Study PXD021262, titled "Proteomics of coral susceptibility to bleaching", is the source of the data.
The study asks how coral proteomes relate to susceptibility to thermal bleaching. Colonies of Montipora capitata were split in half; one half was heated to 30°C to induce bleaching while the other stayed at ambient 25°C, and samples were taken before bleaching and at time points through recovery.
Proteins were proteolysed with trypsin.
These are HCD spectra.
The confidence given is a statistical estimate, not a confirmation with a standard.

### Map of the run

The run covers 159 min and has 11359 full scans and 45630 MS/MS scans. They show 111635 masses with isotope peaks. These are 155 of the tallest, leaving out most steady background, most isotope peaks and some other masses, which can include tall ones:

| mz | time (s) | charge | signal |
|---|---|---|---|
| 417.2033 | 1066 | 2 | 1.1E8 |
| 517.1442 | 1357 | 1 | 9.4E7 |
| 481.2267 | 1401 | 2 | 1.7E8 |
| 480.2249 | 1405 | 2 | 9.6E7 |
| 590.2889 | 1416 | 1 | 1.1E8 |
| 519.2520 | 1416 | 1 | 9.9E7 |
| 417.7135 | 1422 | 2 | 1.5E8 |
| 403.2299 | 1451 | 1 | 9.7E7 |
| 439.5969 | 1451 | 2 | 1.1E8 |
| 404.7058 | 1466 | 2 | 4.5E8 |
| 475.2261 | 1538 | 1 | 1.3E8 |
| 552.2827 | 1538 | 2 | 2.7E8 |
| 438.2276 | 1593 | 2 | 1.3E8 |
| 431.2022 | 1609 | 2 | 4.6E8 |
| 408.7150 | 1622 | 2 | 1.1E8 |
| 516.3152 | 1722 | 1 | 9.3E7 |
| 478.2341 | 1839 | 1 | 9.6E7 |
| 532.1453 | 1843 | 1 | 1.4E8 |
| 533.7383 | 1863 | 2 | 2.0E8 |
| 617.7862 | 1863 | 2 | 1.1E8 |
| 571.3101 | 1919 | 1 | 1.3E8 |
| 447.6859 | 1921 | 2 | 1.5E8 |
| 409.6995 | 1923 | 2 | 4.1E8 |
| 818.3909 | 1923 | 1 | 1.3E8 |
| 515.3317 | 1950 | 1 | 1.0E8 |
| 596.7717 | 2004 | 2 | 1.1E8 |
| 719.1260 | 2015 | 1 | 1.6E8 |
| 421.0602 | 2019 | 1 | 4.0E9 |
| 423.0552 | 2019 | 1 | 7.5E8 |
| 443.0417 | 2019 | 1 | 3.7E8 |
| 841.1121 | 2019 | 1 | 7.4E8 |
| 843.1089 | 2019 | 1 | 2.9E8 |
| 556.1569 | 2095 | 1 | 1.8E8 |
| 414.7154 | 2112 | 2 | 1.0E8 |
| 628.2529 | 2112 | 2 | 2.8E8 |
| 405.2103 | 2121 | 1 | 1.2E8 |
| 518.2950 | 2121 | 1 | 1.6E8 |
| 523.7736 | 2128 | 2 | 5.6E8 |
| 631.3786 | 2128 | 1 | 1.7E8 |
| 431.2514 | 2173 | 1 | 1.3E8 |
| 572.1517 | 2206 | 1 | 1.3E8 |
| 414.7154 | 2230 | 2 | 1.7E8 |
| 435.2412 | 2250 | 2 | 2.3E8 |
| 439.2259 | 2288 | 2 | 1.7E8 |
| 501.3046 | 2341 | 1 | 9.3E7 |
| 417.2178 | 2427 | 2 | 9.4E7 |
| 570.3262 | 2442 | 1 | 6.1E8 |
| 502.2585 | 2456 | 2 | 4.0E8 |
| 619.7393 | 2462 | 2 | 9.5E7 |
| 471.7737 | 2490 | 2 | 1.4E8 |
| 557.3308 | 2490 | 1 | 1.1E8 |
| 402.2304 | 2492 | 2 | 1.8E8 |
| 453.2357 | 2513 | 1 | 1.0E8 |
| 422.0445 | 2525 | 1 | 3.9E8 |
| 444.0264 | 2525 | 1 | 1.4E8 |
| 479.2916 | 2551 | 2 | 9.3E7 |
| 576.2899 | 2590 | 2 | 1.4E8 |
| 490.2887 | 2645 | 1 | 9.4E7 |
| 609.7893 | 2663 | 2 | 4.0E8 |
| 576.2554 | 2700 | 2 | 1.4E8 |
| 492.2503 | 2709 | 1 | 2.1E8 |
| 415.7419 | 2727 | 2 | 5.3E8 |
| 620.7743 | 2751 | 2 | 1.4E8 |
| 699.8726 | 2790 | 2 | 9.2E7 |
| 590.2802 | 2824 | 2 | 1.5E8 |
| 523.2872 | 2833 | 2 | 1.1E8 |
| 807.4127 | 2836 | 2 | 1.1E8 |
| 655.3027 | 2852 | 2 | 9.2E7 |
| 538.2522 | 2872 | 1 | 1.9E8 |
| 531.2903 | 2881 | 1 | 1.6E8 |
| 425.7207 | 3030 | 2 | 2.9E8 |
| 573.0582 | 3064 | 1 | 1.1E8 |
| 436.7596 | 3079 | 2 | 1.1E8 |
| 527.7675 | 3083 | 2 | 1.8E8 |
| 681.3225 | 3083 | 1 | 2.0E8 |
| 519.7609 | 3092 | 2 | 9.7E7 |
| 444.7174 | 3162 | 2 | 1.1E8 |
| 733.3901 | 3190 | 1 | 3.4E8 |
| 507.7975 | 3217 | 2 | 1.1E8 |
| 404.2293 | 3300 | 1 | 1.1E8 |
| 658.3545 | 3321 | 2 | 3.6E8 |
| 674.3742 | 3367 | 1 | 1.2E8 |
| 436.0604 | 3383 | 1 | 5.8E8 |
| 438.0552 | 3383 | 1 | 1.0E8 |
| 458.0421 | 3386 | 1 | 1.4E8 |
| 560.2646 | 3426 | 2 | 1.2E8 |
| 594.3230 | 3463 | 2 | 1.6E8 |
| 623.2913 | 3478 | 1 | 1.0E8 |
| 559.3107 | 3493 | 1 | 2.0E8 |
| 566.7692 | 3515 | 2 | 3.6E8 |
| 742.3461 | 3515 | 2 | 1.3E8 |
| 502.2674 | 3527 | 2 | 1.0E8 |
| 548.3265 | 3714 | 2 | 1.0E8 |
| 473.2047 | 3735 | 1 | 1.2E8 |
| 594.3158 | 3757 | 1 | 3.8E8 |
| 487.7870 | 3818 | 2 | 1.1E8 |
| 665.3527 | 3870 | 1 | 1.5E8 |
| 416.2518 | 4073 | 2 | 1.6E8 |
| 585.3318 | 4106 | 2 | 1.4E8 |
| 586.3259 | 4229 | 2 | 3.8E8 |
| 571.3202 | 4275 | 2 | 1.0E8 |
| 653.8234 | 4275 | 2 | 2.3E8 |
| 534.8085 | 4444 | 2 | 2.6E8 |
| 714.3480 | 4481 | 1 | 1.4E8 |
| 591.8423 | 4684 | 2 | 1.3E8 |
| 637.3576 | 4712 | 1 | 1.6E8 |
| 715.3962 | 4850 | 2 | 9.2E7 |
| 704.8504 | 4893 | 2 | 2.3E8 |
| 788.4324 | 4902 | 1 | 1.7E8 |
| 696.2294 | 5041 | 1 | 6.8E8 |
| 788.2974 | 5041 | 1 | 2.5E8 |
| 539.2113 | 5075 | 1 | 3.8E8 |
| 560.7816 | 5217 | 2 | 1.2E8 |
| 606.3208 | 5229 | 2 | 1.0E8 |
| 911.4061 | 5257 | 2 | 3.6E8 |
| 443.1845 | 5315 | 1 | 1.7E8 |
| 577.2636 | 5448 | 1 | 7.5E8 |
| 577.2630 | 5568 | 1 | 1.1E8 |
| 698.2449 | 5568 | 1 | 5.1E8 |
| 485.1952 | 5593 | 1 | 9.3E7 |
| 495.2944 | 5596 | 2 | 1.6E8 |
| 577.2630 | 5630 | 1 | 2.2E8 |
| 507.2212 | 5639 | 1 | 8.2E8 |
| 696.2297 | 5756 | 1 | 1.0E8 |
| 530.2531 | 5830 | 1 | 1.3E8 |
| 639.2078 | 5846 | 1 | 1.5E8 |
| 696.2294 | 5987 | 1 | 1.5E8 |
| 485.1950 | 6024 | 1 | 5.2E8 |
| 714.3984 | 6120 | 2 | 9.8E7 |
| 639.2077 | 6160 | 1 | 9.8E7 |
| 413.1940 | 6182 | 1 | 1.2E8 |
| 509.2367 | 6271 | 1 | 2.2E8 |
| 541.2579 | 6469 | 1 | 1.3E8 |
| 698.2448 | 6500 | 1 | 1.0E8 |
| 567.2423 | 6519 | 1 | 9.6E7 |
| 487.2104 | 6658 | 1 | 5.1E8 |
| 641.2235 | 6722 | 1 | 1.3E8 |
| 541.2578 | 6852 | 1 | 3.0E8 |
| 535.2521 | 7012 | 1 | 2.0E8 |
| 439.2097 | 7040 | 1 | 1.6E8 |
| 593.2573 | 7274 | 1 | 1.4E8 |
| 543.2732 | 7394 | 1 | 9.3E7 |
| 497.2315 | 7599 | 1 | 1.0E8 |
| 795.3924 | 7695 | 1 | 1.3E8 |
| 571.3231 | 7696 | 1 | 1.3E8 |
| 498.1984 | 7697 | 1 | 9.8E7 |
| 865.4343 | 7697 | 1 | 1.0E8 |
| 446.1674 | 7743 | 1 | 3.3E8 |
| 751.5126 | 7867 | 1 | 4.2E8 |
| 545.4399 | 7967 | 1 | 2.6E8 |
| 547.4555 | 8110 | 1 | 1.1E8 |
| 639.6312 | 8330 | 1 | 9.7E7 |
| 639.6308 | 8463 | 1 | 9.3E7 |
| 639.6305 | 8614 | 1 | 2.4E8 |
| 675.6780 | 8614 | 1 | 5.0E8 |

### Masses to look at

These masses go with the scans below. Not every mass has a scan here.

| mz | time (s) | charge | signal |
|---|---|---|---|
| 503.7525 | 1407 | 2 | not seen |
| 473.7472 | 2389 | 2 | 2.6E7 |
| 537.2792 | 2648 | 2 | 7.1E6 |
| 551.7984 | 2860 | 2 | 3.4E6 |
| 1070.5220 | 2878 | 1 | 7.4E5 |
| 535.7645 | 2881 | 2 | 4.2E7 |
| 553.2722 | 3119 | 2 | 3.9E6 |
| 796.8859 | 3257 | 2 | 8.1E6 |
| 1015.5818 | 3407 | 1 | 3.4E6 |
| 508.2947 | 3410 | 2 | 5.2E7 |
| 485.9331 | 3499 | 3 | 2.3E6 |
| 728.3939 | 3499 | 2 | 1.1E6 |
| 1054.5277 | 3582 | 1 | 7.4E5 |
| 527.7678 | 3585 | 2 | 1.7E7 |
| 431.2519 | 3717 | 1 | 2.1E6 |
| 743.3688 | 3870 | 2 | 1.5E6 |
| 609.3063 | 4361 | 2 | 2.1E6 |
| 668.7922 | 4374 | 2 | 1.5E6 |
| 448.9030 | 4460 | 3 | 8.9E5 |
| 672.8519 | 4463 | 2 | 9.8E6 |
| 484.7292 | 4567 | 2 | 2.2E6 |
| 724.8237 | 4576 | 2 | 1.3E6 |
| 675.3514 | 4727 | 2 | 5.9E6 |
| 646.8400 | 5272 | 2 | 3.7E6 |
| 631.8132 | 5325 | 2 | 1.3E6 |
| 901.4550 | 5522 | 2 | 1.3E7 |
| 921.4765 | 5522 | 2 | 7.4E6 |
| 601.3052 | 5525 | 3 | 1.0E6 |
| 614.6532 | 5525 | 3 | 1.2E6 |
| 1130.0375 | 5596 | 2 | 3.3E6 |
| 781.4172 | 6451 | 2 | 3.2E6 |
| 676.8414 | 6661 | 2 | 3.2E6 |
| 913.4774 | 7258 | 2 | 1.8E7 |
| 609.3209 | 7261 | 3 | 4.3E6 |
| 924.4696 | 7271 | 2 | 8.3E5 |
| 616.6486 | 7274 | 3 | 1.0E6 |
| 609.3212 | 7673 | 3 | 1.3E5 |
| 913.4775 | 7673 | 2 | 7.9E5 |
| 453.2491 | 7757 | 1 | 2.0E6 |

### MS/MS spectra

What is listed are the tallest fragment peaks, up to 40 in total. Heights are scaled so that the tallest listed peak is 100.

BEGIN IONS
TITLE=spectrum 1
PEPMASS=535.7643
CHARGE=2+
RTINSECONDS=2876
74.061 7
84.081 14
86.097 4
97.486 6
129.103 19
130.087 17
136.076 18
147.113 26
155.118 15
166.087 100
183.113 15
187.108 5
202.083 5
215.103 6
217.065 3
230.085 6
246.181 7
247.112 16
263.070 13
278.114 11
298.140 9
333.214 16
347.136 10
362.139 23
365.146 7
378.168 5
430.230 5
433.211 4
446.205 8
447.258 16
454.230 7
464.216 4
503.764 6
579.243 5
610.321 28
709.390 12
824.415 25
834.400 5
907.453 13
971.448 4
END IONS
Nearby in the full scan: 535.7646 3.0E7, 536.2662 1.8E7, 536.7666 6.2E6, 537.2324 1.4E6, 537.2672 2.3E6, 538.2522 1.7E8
Peak annotations: 147.113 = y1 +K; 246.181 = y2 +V; 333.214 = y3 +S; 447.258 = y4 +N; 610.321 = y5 +Y; 709.390 = y6 +V; 824.415 = y7 +D; 971.448 = y8 +M[+15.9949]; 247.112 = b2 +VM[+15.9949]; 362.139 = b3 +D; 129.103 = y1-18; 130.087 = y1-17; 430.230 = y4-17; 907.453 = y8-64; 183.113 = b2-64; 298.140 = b3-64; 503.764 = prec-64^2+; 187.108 = int SV; 202.083 = int NS; 215.103 = int DV; 263.070 = int M[+15.9949]D; 278.114 = int YN; 347.136 = int YNS-18; 365.146 = int YNS; 378.168 = int DVY; 464.216 = int VYNS; 84.081 = imm(K-17); 136.076 = imm(Y)
Assignment: VM[+15.9949]DVYNSVK, 0.99

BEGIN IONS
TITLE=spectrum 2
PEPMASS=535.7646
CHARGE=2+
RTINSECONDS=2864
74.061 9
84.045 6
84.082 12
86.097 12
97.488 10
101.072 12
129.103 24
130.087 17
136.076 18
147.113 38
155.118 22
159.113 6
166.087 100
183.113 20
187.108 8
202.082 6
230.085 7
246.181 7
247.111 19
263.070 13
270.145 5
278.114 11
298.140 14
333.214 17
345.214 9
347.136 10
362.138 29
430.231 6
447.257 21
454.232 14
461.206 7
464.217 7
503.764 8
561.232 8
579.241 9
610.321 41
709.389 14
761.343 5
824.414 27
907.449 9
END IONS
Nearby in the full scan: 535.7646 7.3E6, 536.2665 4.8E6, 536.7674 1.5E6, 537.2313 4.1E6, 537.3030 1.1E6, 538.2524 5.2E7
Same precursor as scan 1 and at about the same time. Shared peaks include that scan's b3, y1, y2, y3, y4, y5, y6 and y7.
Peak annotations: 147.113 = y1 +K; 246.181 = y2 +V; 333.214 = y3 +S; 447.257 = y4 +N; 610.321 = y5 +Y; 709.389 = y6 +V; 824.414 = y7 +D; 247.111 = b2 +VM[+15.9949]; 362.138 = b3 +D; 461.206 = b4 +V; 129.103 = y1-18; 130.087 = y1-17; 430.231 = y4-17; 907.449 = y8-64; 183.113 = b2-64; 298.140 = b3-64; 761.343 = b7-64; 503.764 = prec-64^2+; 159.113 = int SV-28; 187.108 = int SV; 202.082 = int NS; 263.070 = int M[+15.9949]D; 278.114 = int YN; 464.217 = int VYNS; 84.082 = imm(K-17); 136.076 = imm(Y)
Assignment: VM[+15.9949]DVYNSVK, 0.99

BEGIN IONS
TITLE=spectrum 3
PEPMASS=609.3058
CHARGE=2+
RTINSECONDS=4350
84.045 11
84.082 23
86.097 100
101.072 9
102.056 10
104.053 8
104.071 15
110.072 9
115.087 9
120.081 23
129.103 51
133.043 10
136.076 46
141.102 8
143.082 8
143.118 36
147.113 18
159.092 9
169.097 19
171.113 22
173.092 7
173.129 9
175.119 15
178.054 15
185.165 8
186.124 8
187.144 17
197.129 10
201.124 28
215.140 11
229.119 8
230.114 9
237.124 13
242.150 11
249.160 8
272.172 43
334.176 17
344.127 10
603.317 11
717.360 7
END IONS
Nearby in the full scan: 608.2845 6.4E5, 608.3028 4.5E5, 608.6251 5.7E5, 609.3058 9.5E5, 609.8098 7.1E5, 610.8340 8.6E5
Peak annotations: 147.113 = y1 +K; 603.317 = y5; 717.360 = y6 +N; 171.113 = b2 +AV; 242.150 = b3 +A; 129.103 = y1-18; 143.118 = a2; 344.127 = int PMD; 84.082 = imm(K-17); 86.097 = imm(L/I); 104.053 = imm(M)
Assignment: AVAAGMNPMDIK, 0.90

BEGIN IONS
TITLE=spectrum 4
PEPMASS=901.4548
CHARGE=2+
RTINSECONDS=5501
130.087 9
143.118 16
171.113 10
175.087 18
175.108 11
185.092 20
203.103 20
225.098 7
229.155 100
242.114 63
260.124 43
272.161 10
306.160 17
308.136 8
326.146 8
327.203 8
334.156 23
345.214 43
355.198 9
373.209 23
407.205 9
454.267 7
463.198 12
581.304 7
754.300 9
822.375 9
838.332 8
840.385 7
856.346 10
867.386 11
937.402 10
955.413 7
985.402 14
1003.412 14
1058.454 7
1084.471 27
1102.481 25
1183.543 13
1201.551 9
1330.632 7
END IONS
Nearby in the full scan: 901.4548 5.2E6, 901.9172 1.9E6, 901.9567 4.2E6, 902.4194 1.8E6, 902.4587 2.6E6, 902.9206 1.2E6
Peak annotations: 229.155 = y2 +PI; 1330.632 = y13; 203.103 = b2 +TT; 260.124 = b3 +G; 373.209 = b4 +I; 185.092 = b2-18; 242.114 = b3-18; 355.198 = b4-18; 454.267 = b5-18; 175.108 = a2; 345.214 = a4; 143.118 = int GI-28; 171.113 = int GI; 225.098 = int SH; 272.161 = int TGI; 308.136 = int SHT-18; 326.146 = int SHT
Assignment: TTGIVFDSGDGVSHTVPI, 0.90

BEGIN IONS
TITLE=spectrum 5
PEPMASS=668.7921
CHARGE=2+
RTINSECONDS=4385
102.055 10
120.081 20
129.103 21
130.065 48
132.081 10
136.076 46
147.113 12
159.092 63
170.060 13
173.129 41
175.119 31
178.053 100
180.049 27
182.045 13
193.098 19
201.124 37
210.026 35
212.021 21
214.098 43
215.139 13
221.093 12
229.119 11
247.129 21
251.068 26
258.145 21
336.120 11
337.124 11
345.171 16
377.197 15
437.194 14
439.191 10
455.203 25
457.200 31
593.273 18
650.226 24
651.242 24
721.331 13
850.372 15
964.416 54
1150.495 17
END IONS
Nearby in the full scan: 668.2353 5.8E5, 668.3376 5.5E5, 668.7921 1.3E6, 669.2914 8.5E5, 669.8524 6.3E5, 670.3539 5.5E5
Peak annotations: nothing assigned
Assignment: unknown

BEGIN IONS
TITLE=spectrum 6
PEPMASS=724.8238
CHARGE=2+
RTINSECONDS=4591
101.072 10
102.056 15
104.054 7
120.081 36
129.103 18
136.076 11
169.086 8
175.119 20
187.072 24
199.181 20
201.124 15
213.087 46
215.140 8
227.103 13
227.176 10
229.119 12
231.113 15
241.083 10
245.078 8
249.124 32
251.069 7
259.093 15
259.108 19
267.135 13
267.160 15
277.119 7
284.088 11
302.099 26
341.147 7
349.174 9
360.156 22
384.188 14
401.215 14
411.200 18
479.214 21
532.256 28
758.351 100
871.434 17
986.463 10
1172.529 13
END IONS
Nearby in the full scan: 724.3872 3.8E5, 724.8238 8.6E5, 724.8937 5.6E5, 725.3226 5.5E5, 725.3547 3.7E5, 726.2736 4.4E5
Peak annotations: 175.119 = y1 +R; 401.215 = y3 +PE; 532.256 = y4 +M; 758.351 = y6 +PE; 871.434 = y7 +I; 986.463 = y8 +D; 1172.529 = y10 +GE; 277.119 = b2 +EF; 384.188 = y3-17; 259.108 = b2-18; 102.056 = a1; 249.124 = a2; 187.072 = int GE; 201.124 = int DI-28; 227.103 = int PE; 229.119 = int DI; 245.078 = int ED; 284.088 = int GED-18; 302.099 = int GED; 104.054 = imm(M); 120.081 = imm(F)
Assignment: EFGEDIPEMPER, 0.99

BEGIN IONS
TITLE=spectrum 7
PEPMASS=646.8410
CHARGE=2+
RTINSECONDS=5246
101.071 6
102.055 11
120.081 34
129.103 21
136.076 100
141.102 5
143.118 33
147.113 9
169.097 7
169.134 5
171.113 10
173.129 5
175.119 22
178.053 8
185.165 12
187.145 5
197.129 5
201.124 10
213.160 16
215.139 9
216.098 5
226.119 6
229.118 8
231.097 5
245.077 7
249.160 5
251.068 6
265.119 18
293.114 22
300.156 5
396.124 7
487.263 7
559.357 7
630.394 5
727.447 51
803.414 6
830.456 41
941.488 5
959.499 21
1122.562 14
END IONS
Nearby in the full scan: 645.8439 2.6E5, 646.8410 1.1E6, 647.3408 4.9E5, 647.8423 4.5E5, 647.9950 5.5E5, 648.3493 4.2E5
Peak annotations: 175.119 = y1 +R; 559.357 = y5; 630.394 = y6 +A; 727.447 = y7 +P; 830.456 = y8 +C; 959.499 = y9 +E; 1122.562 = y10 +Y; 171.113 = b2 +GI; 941.488 = y9-18; 143.118 = a2; 141.102 = int PA-28; 169.097 = int PA; 187.145 = int TI-28; 197.129 = int TI-18; 215.139 = int TI; 226.119 = int PAG; 265.119 = int YE-28; 293.114 = int YE; 396.124 = int YEC; 102.055 = imm(E); 136.076 = imm(Y)
Assignment: GIYECPAGTILR, 0.99

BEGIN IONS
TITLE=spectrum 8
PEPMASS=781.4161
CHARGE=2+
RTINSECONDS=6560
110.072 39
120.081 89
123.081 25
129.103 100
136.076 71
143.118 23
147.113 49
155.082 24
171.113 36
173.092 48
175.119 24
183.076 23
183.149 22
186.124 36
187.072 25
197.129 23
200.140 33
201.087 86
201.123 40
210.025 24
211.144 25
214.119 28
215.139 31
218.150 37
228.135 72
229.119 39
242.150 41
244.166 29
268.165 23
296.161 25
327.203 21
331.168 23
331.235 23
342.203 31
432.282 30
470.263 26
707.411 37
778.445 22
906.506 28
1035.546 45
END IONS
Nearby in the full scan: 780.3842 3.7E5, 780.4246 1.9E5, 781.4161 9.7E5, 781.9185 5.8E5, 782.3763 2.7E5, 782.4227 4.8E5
Peak annotations: 147.113 = y1 +K; 218.150 = y2 +A; 331.235 = y3 +I; 432.282 = y4 +T; 707.411 = y6 +FQ; 778.445 = y7 +A; 906.506 = y8 +Q; 1035.546 = y9 +E; 201.087 = b2 +EA; 129.103 = y1-18; 200.140 = y2-18; 201.123 = y2-17; 183.076 = b2-18; 296.161 = b3-18; 173.092 = a2; 327.203 = int INV; 120.081 = imm(F)
Assignment: EAINVEQAFQTIAK, 0.99

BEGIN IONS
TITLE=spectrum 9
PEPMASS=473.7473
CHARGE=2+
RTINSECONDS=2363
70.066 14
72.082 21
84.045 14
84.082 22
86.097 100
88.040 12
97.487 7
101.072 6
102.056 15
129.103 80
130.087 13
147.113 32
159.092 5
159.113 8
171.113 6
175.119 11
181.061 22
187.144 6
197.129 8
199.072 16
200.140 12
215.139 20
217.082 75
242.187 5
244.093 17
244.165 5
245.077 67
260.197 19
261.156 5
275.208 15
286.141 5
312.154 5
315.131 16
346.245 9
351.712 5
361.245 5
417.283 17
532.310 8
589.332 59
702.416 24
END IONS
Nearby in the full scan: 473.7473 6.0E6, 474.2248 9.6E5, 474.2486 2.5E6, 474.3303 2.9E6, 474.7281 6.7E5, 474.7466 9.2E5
Peak annotations: 147.113 = y1 +K; 275.208 = y2 +K; 346.245 = y3 +A; 417.283 = y4 +A; 532.310 = y5 +D; 589.332 = y6 +G; 702.416 = y7 +I; 351.712 = y7^2+; 245.077 = b2 +DE; 129.103 = y1-18; 130.087 = y1-17; 88.040 = a1; 217.082 = a2; 171.113 = int IG; 200.140 = int AK; 244.093 = int GDA; 286.141 = int IGD; 315.131 = int GDAA; 84.045 = imm(E-18); 84.082 = imm(K-17); 86.097 = imm(L/I); 102.056 = imm(E)
Assignment: DEIGDAAKK, 0.99

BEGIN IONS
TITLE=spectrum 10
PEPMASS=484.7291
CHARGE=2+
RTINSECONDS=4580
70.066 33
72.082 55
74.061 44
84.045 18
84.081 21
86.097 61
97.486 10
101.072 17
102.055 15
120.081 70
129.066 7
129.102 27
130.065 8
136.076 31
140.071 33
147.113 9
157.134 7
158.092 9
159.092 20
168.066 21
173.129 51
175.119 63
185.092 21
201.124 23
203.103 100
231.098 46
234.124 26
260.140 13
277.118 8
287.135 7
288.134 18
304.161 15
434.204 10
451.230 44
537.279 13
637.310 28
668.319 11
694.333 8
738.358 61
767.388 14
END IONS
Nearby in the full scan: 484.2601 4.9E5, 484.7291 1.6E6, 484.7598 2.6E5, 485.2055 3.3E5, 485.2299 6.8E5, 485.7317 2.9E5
Peak annotations: 175.119 = y1 +R; 304.161 = y2 +E; 451.230 = y3 +F; 637.310 = y4 +W; 738.358 = y5 +T; 434.204 = y6^2+ +E; 231.098 = b2 +TE; 158.092 = y1-17; 287.135 = y2-17; 74.061 = a1; 203.103 = a2; 260.140 = int TW-28; 277.118 = int FE; 288.134 = int TW; 84.045 = imm(E-18); 102.055 = imm(E); 120.081 = imm(F); 159.092 = imm(W)
Assignment: TETWFER, 0.99

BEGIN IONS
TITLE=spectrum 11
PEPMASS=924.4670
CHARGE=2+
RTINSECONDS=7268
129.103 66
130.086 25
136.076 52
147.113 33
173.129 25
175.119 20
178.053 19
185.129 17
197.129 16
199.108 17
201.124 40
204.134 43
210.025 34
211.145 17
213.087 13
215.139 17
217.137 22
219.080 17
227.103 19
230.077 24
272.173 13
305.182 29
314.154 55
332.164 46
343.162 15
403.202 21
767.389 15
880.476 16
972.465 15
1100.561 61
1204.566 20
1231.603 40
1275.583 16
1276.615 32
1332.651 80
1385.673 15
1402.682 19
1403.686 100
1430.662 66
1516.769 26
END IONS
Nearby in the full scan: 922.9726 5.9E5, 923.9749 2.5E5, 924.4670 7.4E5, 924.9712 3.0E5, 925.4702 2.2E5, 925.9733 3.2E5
Peak annotations: 147.113 = y1 +K; 204.134 = y2 +G; 305.182 = y3 +T; 767.389 = y7; 880.476 = y8 +I; 1100.561 = y10 +GY; 1231.603 = y11 +M; 1332.651 = y12 +T; 1403.686 = y13 +A; 1516.769 = y14 +L; 201.124 = b2 +IS; 332.164 = b3 +M; 1430.662 = b13; 129.103 = y1-18; 130.086 = y1-17; 1385.673 = y13-18; 314.154 = b3-18; 173.129 = a2; 1402.682 = a13; 185.129 = int LA; 197.129 = int IT-18; 199.108 = int TP; 215.139 = int IT; 219.080 = int SM; 403.202 = int SMLA; 136.076 = imm(Y)
Assignment: ISMLATMGYITPEITGK with a sodium ion in place of a proton (+21.982 Da); the site is not settled, 0.90

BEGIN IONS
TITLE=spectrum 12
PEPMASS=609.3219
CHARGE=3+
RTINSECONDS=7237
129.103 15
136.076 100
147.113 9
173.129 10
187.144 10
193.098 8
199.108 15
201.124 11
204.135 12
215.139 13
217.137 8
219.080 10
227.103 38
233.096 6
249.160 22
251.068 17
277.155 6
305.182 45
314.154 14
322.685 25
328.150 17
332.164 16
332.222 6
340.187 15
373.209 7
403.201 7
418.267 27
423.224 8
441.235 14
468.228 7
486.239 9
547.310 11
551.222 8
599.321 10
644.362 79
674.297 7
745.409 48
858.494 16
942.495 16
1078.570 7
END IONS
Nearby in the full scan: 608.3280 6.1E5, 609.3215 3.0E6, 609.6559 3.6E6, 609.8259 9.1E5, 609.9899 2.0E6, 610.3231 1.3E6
Relative to scan 11, the neutral mass is about 21.98 Da lighter. Recurring here: scan 11's b2, b3, y1, y2 and y3. Moved by the same mass: scan 11's y7 to 745.409, y8 to 858.494, y10 to 1078.570.
Peak annotations: 147.113 = y1 +K; 204.135 = y2 +G; 305.182 = y3 +T; 418.267 = y4 +I; 547.310 = y5 +E; 644.362 = y6 +P; 322.685 = y6^2+; 745.409 = y7 +T; 373.209 = y7^2+; 858.494 = y8 +I; 1078.570 = y10 +GY; 201.124 = b2 +IS; 332.164 = b3 +M; 129.103 = y1-18; 314.154 = b3-18; 599.321 = b6-18; 173.129 = a2; 187.144 = int IT-28; 199.108 = int TP; 215.139 = int IT; 219.080 = int SM; 227.103 = int PE; 233.096 = int TM; 249.160 = int YI-28; 277.155 = int YI; 328.150 = int TPE; 340.187 = int PEI; 403.201 = int SMLA; 441.235 = int ITPE; 136.076 = imm(Y)
Assignment: ISMLATMGYITPEITGK, 0.99

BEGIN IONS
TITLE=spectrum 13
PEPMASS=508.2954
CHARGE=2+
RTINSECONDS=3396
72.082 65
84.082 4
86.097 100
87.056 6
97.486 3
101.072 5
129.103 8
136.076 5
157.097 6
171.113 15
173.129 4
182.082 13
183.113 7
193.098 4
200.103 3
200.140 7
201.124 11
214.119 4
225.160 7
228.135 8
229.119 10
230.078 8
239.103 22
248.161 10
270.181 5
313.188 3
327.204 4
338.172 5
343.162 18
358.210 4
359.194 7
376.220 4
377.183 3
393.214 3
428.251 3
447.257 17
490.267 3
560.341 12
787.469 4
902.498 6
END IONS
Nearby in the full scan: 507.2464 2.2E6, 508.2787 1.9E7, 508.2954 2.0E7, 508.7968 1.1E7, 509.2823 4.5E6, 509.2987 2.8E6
Peak annotations: 248.161 = y2 +TK; 376.220 = y3 +Q; 447.257 = y4 +A; 560.341 = y5 +I; 787.469 = y7 +NL; 902.498 = y8 +D; 229.119 = b2 +ID; 343.162 = b3 +N; 129.103 = y1-18; 358.210 = y3-18; 359.194 = y3-17; 201.124 = a2; 200.103 = int AQ; 200.140 = int NL-28; 228.135 = int NL; 230.078 = int DN; 313.188 = int IAQ; 84.082 = imm(K-17); 86.097 = imm(L/I); 87.056 = imm(N); 101.072 = imm(Q)
Assignment: IDNLIAQTK, 0.99

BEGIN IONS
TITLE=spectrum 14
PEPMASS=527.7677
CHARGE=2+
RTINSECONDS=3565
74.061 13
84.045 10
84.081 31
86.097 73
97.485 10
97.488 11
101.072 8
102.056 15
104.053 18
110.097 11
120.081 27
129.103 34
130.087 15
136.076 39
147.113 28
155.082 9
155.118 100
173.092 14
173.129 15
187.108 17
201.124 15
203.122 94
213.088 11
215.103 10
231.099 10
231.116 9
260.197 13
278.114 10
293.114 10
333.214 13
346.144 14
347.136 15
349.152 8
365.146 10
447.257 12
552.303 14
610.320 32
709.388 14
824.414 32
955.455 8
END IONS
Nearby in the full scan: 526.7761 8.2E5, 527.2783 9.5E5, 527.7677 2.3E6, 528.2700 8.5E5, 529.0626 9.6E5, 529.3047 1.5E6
Against scan 1, the neutral mass is about 15.99 Da lighter. Shared peaks include scan 1's y1, y3, y4, y5, y6 and y7. Shifted by that mass: scan 1's b2 to 231.116, b3 to 346.144, y8 to 955.455.
Peak annotations: 147.113 = y1 +K; 333.214 = y3 +SV; 447.257 = y4 +N; 610.320 = y5 +Y; 709.388 = y6 +V; 824.414 = y7 +D; 955.455 = y8 +M; 231.116 = b2 +VM; 346.144 = b3 +D; 129.103 = y1-18; 130.087 = y1-17; 203.122 = a2; 347.136 = int YNS-18; 365.146 = int YNS; 84.081 = imm(K-17); 104.053 = imm(M); 136.076 = imm(Y)
Assignment: VMDVYNSVK, 0.99

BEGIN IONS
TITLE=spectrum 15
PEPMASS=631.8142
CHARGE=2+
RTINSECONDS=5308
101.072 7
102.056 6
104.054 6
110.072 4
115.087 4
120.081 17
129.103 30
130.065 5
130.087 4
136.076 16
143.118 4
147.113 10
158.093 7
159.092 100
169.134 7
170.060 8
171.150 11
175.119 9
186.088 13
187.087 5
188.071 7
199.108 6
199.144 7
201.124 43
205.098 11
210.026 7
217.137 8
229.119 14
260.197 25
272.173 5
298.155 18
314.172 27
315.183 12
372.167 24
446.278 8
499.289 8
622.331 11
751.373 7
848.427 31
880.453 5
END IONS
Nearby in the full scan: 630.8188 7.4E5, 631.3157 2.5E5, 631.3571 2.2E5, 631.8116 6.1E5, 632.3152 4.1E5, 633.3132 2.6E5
Peak annotations: 175.119 = y1 +R; 622.331 = y6; 751.373 = y7 +E; 848.427 = y8 +P; 229.119 = b2 +EV; 158.093 = y1-17; 102.056 = a1; 201.124 = a2; 120.081 = imm(F); 159.092 = imm(W)
Assignment: EVWPEAFTAGR, 0.99

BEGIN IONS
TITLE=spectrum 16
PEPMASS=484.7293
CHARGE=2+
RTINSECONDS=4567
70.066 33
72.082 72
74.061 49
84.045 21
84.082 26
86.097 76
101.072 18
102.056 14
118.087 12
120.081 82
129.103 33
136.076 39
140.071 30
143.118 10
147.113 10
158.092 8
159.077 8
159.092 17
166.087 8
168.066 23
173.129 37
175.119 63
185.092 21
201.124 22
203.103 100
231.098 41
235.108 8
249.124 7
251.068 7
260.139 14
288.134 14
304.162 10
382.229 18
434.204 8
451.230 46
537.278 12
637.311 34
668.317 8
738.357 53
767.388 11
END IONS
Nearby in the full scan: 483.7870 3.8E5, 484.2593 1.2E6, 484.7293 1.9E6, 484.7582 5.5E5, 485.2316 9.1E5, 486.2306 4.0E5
The same precursor as scan 10 and at about the same time. Recurring here: scan 10's b2, y1, y2, y3, y4, y5 and y6^2+.
Peak annotations: 175.119 = y1 +R; 304.162 = y2 +E; 451.230 = y3 +F; 637.311 = y4 +W; 738.357 = y5 +T; 434.204 = y6^2+ +E; 231.098 = b2 +TE; 158.092 = y1-17; 74.061 = a1; 203.103 = a2; 260.139 = int TW-28; 288.134 = int TW; 84.045 = imm(E-18); 102.056 = imm(E); 120.081 = imm(F); 159.092 = imm(W)
Assignment: TETWFER, 0.99

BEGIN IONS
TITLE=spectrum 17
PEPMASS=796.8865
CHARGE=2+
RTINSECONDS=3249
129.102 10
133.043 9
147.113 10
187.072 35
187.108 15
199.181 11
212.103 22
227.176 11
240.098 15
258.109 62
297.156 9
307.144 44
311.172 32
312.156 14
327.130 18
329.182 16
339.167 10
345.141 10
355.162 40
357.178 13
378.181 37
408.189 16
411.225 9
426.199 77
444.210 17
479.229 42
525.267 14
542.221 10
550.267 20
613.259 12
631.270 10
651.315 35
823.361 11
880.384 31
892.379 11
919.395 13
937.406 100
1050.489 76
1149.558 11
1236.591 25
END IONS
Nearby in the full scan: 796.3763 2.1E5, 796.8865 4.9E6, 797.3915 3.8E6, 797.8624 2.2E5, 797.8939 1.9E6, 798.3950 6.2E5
Peak annotations: 147.113 = y1 +K; 307.144 = y2 +C[+57.0215]; 378.181 = y3 +A; 479.229 = y4 +T; 550.267 = y5 +A; 651.315 = y6 +T; 823.361 = y8 +GD; 880.384 = y9 +G; 937.406 = y10 +G; 1050.489 = y11 +I; 1149.558 = y12 +V; 1236.591 = y13 +S; 187.072 = b2 +EG; 258.109 = b3 +A; 357.178 = b4 +V; 444.210 = b5 +S; 129.102 = y1-18; 919.395 = y10-18; 240.098 = b3-18; 339.167 = b4-18; 426.199 = b5-18; 525.267 = b6-18; 329.182 = a4; 187.108 = int VS; 345.141 = int GDTA; 133.043 = imm(C(cam))
Assignment: EGAVSVIGGGDTATAC[+57.0215]K, 0.99

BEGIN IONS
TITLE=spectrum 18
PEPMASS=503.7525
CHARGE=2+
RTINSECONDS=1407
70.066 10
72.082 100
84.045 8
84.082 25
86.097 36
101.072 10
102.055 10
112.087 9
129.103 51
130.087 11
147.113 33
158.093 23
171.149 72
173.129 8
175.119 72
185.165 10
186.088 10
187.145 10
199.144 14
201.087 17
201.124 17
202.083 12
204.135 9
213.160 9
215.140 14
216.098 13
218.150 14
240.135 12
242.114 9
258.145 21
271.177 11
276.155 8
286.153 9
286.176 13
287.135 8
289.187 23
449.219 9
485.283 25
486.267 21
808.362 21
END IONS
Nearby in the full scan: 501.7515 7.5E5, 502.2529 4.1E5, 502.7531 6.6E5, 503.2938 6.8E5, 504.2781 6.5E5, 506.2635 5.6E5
Peak annotations: 147.113 = y1 +K; 218.150 = y2 +A; 289.187 = y3 +A; 449.219 = y4 +C[+57.0215]; 808.362 = y8; 199.144 = b2 +VV; 286.176 = b3 +S; 129.103 = y1-18; 130.087 = y1-17; 201.124 = y2-17; 271.177 = y3-18; 171.149 = a2; 202.083 = int SN; 72.082 = imm(V); 84.082 = imm(K-17)
Assignment: VVSNSAC[+57.0215]AAK, 0.99

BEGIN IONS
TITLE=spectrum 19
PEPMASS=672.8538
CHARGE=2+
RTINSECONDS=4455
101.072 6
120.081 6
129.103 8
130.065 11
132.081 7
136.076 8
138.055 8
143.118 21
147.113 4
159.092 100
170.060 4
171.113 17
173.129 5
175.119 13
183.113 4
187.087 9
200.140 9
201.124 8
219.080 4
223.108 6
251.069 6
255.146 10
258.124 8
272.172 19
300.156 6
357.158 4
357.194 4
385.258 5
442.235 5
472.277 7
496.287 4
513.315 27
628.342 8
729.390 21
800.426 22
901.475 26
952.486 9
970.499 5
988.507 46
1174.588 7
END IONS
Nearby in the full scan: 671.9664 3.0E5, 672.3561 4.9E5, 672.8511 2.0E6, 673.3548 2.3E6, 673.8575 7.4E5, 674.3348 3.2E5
Peak annotations: 175.119 = y1 +R; 272.172 = y2 +P; 385.258 = y3 +L; 513.315 = y4 +Q; 628.342 = y5 +D; 729.390 = y6 +T; 800.426 = y7 +A; 901.475 = y8 +T; 988.507 = y9 +S; 1174.588 = y10 +W; 171.113 = b2 +VA; 357.194 = b3 +W; 255.146 = y2-17; 496.287 = y4-17; 442.235 = y8-18^2+; 970.499 = y9-18; 143.118 = a2; 258.124 = int AW; 101.072 = imm(Q); 159.092 = imm(W)
Assignment: VAWSTATDQLPR, 0.99

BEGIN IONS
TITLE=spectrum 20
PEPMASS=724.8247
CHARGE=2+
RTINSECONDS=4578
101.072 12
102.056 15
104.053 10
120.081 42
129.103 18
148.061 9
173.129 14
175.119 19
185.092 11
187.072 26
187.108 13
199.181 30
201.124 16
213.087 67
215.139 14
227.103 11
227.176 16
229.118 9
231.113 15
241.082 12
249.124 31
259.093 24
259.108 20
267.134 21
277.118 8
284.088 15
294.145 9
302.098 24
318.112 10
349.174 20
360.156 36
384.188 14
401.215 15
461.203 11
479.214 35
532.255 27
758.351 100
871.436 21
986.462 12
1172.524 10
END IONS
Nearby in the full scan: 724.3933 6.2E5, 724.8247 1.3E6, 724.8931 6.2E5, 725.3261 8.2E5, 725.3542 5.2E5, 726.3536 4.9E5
Same precursor as scan 6 and at about the same time. Recurring here: that scan's b2, y1, y3, y4, y6, y7, y8 and y10.
Peak annotations: 175.119 = y1 +R; 401.215 = y3 +PE; 532.255 = y4 +M; 758.351 = y6 +PE; 871.436 = y7 +I; 986.462 = y8 +D; 1172.524 = y10 +GE; 277.118 = b2 +EF; 384.188 = y3-17; 259.108 = b2-18; 102.056 = a1; 249.124 = a2; 187.072 = int GE; 201.124 = int DI-28; 227.103 = int PE; 229.118 = int DI; 284.088 = int GED-18; 302.098 = int GED; 104.053 = imm(M); 120.081 = imm(F)
Assignment: EFGEDIPEMPER, 0.99

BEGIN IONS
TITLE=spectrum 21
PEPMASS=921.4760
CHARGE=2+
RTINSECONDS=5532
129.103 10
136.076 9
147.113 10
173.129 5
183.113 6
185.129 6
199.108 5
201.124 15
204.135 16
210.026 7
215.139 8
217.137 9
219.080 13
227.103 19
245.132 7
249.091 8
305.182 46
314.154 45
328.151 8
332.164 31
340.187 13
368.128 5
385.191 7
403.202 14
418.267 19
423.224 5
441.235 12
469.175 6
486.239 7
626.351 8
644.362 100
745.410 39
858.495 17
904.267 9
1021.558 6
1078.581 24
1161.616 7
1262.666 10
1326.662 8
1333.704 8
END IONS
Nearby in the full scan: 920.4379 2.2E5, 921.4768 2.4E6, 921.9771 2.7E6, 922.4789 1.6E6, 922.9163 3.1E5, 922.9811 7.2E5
Compared with scan 12, the neutral mass is about 15.99 Da heavier. Shared peaks include scan 12's y1, y2, y3, y4, y6, y7, y8 and y10.
Peak annotations: 147.113 = y1 +K; 204.135 = y2 +G; 305.182 = y3 +T; 418.267 = y4 +I; 644.362 = y6 +PE; 745.410 = y7 +T; 858.495 = y8 +I; 1021.558 = y9 +Y; 1078.581 = y10 +G; 1326.662 = y12 +TM[+15.9949]; 201.124 = b2 +IS; 332.164 = b3 +M; 129.103 = y1-18; 626.351 = y6-18; 1161.616 = y11-64; 1262.666 = y12-64; 1333.704 = y13-64; 183.113 = b2-18; 314.154 = b3-18; 173.129 = a2; 185.129 = int LA; 199.108 = int TP; 215.139 = int IT; 217.137 = int ML-28; 219.080 = int SM; 227.103 = int PE; 245.132 = int ML; 249.091 = int TM[+15.9949]; 328.151 = int TPE; 340.187 = int PEI; 368.128 = int M[+15.9949]GY; 403.202 = int SMLA; 441.235 = int ITPE; 469.175 = int TM[+15.9949]GY; 136.076 = imm(Y)
Assignment: ISMLATM[+15.9949]GYITPEITGK, 0.95

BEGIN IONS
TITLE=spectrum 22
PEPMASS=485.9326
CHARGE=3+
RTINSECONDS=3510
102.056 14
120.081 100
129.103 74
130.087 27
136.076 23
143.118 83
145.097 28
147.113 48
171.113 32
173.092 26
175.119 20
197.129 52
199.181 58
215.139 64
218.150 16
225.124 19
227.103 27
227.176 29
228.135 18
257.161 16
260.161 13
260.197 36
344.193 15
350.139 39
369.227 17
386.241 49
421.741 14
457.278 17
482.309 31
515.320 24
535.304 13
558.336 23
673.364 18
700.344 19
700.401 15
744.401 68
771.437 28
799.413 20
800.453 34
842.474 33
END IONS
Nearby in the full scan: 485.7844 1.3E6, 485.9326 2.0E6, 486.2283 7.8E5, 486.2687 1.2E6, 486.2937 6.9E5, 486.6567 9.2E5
Peak annotations: 147.113 = y1 +K; 218.150 = y2 +A; 145.097 = y3^2+ +A; 386.241 = y4 +P; 457.278 = y5 +A; 700.401 = y7 +DK; 771.437 = y8 +A; 842.474 = y9 +A; 421.741 = y9^2+; 535.304 = y12^2+ +GGL; 129.103 = y1-18; 130.087 = y1-17; 225.124 = b2-18; 102.056 = a1; 215.139 = a2; 228.135 = int GGL
Assignment: ELSGGGLAADKAPAAK, 0.99

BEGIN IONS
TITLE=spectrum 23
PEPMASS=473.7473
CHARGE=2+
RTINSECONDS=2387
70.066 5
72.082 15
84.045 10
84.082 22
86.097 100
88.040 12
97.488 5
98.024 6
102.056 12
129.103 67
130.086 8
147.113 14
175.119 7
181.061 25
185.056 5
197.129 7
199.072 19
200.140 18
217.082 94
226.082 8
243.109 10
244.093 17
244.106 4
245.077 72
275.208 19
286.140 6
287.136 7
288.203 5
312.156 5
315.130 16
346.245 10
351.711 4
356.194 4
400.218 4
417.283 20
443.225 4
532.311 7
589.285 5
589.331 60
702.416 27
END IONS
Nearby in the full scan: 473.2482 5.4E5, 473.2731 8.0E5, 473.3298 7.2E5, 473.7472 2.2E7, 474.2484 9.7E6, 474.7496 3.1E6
The same precursor as scan 9 and at about the same time. The peaks in common include scan 9's y1, y2, y3, y4, y5, y6, y7 and y7^2+.
Peak annotations: 147.113 = y1 +K; 275.208 = y2 +K; 346.245 = y3 +A; 417.283 = y4 +A; 532.311 = y5 +D; 589.331 = y6 +G; 702.416 = y7 +I; 351.711 = y7^2+; 245.077 = b2 +DE; 129.103 = y1-18; 130.086 = y1-17; 88.040 = a1; 217.082 = a2; 200.140 = int AK; 244.093 = int GDA; 286.140 = int IGD; 315.130 = int GDAA; 84.045 = imm(E-18); 84.082 = imm(K-17); 86.097 = imm(L/I); 102.056 = imm(E)
Assignment: DEIGDAAKK, 0.99

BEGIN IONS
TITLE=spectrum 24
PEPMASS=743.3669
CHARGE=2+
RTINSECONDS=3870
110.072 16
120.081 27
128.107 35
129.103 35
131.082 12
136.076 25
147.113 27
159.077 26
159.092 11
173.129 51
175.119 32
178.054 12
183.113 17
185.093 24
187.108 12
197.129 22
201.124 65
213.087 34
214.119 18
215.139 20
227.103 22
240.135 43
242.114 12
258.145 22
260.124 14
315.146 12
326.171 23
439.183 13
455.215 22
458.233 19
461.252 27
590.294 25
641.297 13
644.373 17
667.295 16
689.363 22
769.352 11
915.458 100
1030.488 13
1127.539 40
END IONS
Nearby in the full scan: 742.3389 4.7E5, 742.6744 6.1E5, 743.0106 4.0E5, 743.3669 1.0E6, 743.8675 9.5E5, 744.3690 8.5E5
Peak annotations: 147.113 = y1 +K; 461.252 = y3 +WQ; 590.294 = y4 +E; 689.363 = y5 +V; 915.458 = y7 +PE; 458.233 = y7^2+; 1030.488 = y8 +D; 1127.539 = y9 +P; 201.124 = b2 +VT; 258.145 = b3 +G; 129.103 = y1-18; 183.113 = b2-18; 240.135 = b3-18; 173.129 = a2; 131.082 = int TG-28; 159.077 = int TG; 185.093 = int PD-28; 213.087 = int PD; 227.103 = int PE; 242.114 = int TGT-18; 260.124 = int TGT; 315.146 = int WQ; 326.171 = int PEV; 439.183 = int PDPE; 455.215 = int PEVE; 641.297 = int PEVEW; 667.295 = int PDPEVE; 769.352 = int PEVEWQ; 159.092 = imm(W)
Assignment: VTGTPDPEVEWQK, 0.99

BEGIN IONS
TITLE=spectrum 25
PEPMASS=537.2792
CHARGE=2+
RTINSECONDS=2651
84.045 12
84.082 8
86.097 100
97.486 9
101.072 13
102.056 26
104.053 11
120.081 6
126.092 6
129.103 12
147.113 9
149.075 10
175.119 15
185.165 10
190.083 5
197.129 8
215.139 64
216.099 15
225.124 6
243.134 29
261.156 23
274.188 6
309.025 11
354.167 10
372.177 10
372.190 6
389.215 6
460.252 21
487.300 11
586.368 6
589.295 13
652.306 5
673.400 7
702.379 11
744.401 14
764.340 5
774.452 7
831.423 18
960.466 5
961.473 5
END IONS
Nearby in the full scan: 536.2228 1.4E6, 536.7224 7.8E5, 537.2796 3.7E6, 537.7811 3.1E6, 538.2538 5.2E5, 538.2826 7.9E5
Peak annotations: 147.113 = y1 +K; 261.156 = y3 +GG; 389.215 = y4 +Q; 460.252 = y5 +A; 589.295 = y6 +E; 702.379 = y7 +L; 831.423 = y8 +E; 960.466 = y9 +E; 243.134 = b2 +LE; 372.177 = b3 +E; 129.103 = y1-18; 372.190 = y4-17; 225.124 = b2-18; 354.167 = b3-18; 215.139 = a2; 84.045 = imm(E-18); 84.082 = imm(K-17); 86.097 = imm(L/I); 101.072 = imm(Q); 102.056 = imm(E); 961.473 = y9 iso1
Assignment: LEELEAQGGK, 0.99

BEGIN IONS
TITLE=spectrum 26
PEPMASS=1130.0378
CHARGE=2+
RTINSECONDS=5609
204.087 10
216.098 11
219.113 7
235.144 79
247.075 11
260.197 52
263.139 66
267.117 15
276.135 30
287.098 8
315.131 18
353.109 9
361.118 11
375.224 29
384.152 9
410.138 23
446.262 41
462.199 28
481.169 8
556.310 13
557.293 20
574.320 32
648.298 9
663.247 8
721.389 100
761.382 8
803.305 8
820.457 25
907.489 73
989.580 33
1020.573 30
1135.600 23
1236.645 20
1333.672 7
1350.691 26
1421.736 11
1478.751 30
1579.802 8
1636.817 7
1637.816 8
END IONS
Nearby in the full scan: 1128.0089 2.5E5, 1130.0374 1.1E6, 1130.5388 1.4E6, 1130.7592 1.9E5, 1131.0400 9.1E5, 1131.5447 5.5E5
Peak annotations: nothing assigned
Assignment: none found

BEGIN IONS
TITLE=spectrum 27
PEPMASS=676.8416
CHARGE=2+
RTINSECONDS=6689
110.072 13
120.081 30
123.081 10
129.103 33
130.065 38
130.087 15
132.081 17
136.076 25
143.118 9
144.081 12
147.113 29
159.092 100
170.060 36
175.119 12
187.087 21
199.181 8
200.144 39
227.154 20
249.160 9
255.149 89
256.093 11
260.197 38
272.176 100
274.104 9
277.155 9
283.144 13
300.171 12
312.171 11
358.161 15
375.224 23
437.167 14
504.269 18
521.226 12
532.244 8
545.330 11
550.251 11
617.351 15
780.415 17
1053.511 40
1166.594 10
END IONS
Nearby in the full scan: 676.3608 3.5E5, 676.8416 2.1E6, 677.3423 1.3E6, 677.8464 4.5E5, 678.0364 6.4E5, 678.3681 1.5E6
Peak annotations: 147.113 = y1 +K; 260.197 = y2 +L; 375.224 = y3 +D; 504.269 = y4 +E; 617.351 = y5 +L; 780.415 = y6 +Y; 1053.511 = y9 +GTD; 1166.594 = y10 +L; 300.171 = b2 +WL; 129.103 = y1-18; 130.087 = y1-17; 272.176 = a2; 249.160 = int YL-28; 256.093 = int GTD-18; 274.104 = int GTD; 277.155 = int YL; 358.161 = int LED; 437.167 = int GTDY; 521.226 = int DYLE; 136.076 = imm(Y); 159.092 = imm(W)
Assignment: WLGTDYLEDLK, 0.99

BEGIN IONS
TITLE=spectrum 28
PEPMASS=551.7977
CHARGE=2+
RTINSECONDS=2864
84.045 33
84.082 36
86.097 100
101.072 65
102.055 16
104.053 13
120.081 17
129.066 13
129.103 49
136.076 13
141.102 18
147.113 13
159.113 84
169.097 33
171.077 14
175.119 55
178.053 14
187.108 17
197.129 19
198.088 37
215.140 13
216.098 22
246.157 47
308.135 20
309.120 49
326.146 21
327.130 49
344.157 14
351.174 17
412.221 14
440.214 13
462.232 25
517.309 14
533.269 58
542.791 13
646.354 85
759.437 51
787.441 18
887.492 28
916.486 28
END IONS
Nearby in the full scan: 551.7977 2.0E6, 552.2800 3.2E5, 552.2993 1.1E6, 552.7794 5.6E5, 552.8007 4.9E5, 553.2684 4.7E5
Peak annotations: 175.119 = y1 +R; 246.157 = y2 +A; 462.232 = y4 +SE; 533.269 = y5 +A; 646.354 = y6 +L; 759.437 = y7 +I; 887.492 = y8 +Q; 216.098 = b2 +QS; 344.157 = b3 +Q; 198.088 = b2-18; 326.146 = b3-18; 327.130 = b3-17; 440.214 = b4-17; 101.072 = a1; 542.791 = prec-18^2+; 84.045 = imm(E-18); 86.097 = imm(L/I); 102.055 = imm(E)
Assignment: QSQILASEAR, 0.99

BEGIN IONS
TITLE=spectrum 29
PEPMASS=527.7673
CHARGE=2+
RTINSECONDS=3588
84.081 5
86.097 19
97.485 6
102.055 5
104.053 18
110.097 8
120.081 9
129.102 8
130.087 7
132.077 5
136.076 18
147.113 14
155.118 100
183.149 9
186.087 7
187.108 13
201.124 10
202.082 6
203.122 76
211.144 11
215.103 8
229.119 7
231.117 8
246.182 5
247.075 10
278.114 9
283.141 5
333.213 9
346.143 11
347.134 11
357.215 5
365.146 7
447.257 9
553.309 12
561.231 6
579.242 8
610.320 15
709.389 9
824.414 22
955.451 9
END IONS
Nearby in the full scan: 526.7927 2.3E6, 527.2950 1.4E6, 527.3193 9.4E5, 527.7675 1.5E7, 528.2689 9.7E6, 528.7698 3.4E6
Same precursor as scan 14 and at about the same time. Recurring here: that scan's b3, y1, y3, y4, y5, y6, y7 and y8.
Peak annotations: 147.113 = y1 +K; 246.182 = y2 +V; 333.213 = y3 +S; 447.257 = y4 +N; 610.320 = y5 +Y; 709.389 = y6 +V; 824.414 = y7 +D; 955.451 = y8 +M; 231.117 = b2 +VM; 346.143 = b3 +D; 129.102 = y1-18; 130.087 = y1-17; 203.122 = a2; 187.108 = int SV; 202.082 = int NS; 215.103 = int DV; 247.075 = int MD; 278.114 = int YN; 347.134 = int YNS-18; 365.146 = int YNS; 84.081 = imm(K-17); 104.053 = imm(M); 136.076 = imm(Y)
Assignment: VMDVYNSVK, 0.99

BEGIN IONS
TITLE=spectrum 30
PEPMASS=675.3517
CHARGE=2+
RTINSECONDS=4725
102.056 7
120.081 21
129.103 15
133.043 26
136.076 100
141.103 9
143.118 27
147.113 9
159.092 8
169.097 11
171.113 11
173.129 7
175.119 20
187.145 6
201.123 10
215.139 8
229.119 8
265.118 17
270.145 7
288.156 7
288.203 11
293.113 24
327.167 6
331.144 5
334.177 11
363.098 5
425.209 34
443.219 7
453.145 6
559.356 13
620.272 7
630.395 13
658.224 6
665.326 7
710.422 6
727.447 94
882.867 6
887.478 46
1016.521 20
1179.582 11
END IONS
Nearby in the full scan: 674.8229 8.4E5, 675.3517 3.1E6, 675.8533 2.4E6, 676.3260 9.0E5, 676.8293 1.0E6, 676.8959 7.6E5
Relative to scan 7, the neutral mass is about 57.02 Da heavier. Shared peaks include that scan's b2, y1, y5, y6 and y7. Moved by the same mass: that scan's y8 to 887.478, y9 to 1016.521, y10 to 1179.582.
Peak annotations: 175.119 = y1 +R; 288.203 = y2 +L; 559.356 = y5 +GTI; 630.395 = y6 +A; 727.447 = y7 +P; 887.478 = y8 +C[+57.0215]; 1016.521 = y9 +E; 1179.582 = y10 +Y; 171.113 = b2 +GI; 334.177 = b3 +Y; 710.422 = y7-17; 143.118 = a2; 141.103 = int PA-28; 169.097 = int PA; 187.145 = int TI-28; 215.139 = int TI; 265.118 = int YE-28; 293.113 = int YE; 327.167 = int PAGT; 453.145 = int YEC[+57.0215]; 102.056 = imm(E); 133.043 = imm(C(cam)); 136.076 = imm(Y)
Assignment: GIYEC[+57.0215]PAGTILR, 0.99

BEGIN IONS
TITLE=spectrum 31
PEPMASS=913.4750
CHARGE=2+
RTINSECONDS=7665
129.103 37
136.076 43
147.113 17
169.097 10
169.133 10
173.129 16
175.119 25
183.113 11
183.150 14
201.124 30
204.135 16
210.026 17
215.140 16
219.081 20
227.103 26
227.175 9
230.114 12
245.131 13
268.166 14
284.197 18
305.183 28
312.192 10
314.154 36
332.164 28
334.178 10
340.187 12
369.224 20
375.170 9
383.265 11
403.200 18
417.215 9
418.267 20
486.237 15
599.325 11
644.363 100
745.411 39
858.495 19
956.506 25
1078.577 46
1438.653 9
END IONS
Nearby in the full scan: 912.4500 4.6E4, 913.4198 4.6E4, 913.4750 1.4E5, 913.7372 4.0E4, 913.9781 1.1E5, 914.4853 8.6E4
The same neutral mass as scan 12, at another charge, but 7 min later. Recurring here: that scan's y1, y2, y3, y4, y6, y7, y8 and y10.
Peak annotations: 147.113 = y1 +K; 204.135 = y2 +G; 305.183 = y3 +T; 418.267 = y4 +I; 644.363 = y6 +PE; 745.411 = y7 +T; 858.495 = y8 +I; 1078.577 = y10 +GY; 201.124 = b2 +IS; 332.164 = b3 +M; 129.103 = y1-18; 183.113 = b2-18; 314.154 = b3-18; 599.325 = b6-18; 173.129 = a2; 215.140 = int IT; 219.081 = int SM; 227.103 = int PE; 245.131 = int ML; 312.192 = int ITP; 334.178 = int GYI; 340.187 = int PEI; 403.200 = int SMLA; 417.215 = int MLAT; 136.076 = imm(Y)
Assignment: ISMLATMGYITPEITGK, 0.99

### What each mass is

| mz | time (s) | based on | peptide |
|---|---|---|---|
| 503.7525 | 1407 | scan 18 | VVSNSAC[+57.0215]AAK |
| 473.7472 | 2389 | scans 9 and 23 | DEIGDAAKK |
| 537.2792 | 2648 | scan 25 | LEELEAQGGK |
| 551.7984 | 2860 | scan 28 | QSQILASEAR |
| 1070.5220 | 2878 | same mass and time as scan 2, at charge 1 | VM[+15.9949]DVYNSVK |
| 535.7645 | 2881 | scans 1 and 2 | VM[+15.9949]DVYNSVK |
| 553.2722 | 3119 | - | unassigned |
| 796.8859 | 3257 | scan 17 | EGAVSVIGGGDTATAC[+57.0215]K |
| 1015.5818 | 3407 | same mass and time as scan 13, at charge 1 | IDNLIAQTK |
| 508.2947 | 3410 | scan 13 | IDNLIAQTK |
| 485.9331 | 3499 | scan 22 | ELSGGGLAADKAPAAK |
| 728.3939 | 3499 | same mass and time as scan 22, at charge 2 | ELSGGGLAADKAPAAK |
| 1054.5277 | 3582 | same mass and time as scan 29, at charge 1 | VMDVYNSVK |
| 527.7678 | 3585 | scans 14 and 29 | VMDVYNSVK |
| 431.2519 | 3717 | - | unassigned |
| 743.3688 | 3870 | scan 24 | VTGTPDPEVEWQK |
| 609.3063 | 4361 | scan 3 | AVAAGMNPMDIK |
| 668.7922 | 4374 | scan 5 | unassigned |
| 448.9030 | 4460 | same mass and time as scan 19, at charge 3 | VAWSTATDQLPR |
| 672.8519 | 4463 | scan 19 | VAWSTATDQLPR |
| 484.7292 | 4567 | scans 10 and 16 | TETWFER |
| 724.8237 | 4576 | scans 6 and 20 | EFGEDIPEMPER |
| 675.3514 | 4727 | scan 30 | GIYEC[+57.0215]PAGTILR |
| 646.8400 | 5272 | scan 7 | GIYECPAGTILR |
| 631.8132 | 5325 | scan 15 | EVWPEAFTAGR |
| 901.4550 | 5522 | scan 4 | TTGIVFDSGDGVSHTVPI |
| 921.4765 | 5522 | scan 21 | ISMLATM[+15.9949]GYITPEITGK |
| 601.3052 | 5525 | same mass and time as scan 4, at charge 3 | TTGIVFDSGDGVSHTVPI |
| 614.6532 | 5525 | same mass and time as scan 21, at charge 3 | ISMLATM[+15.9949]GYITPEITGK |
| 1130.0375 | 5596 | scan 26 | unassigned |
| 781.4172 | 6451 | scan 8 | EAINVEQAFQTIAK |
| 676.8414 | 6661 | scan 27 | WLGTDYLEDLK |
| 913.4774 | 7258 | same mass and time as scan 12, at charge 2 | ISMLATMGYITPEITGK |
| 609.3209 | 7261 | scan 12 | ISMLATMGYITPEITGK |
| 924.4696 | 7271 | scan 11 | ISMLATMGYITPEITGK with a sodium ion in place of a proton (+21.982 Da); the site is not settled |
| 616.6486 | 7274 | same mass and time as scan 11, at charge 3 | ISMLATMGYITPEITGK with a sodium ion in place of a proton (+21.982 Da); the site is not settled |
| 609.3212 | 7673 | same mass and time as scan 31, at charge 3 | ISMLATMGYITPEITGK |
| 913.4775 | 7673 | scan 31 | ISMLATMGYITPEITGK |
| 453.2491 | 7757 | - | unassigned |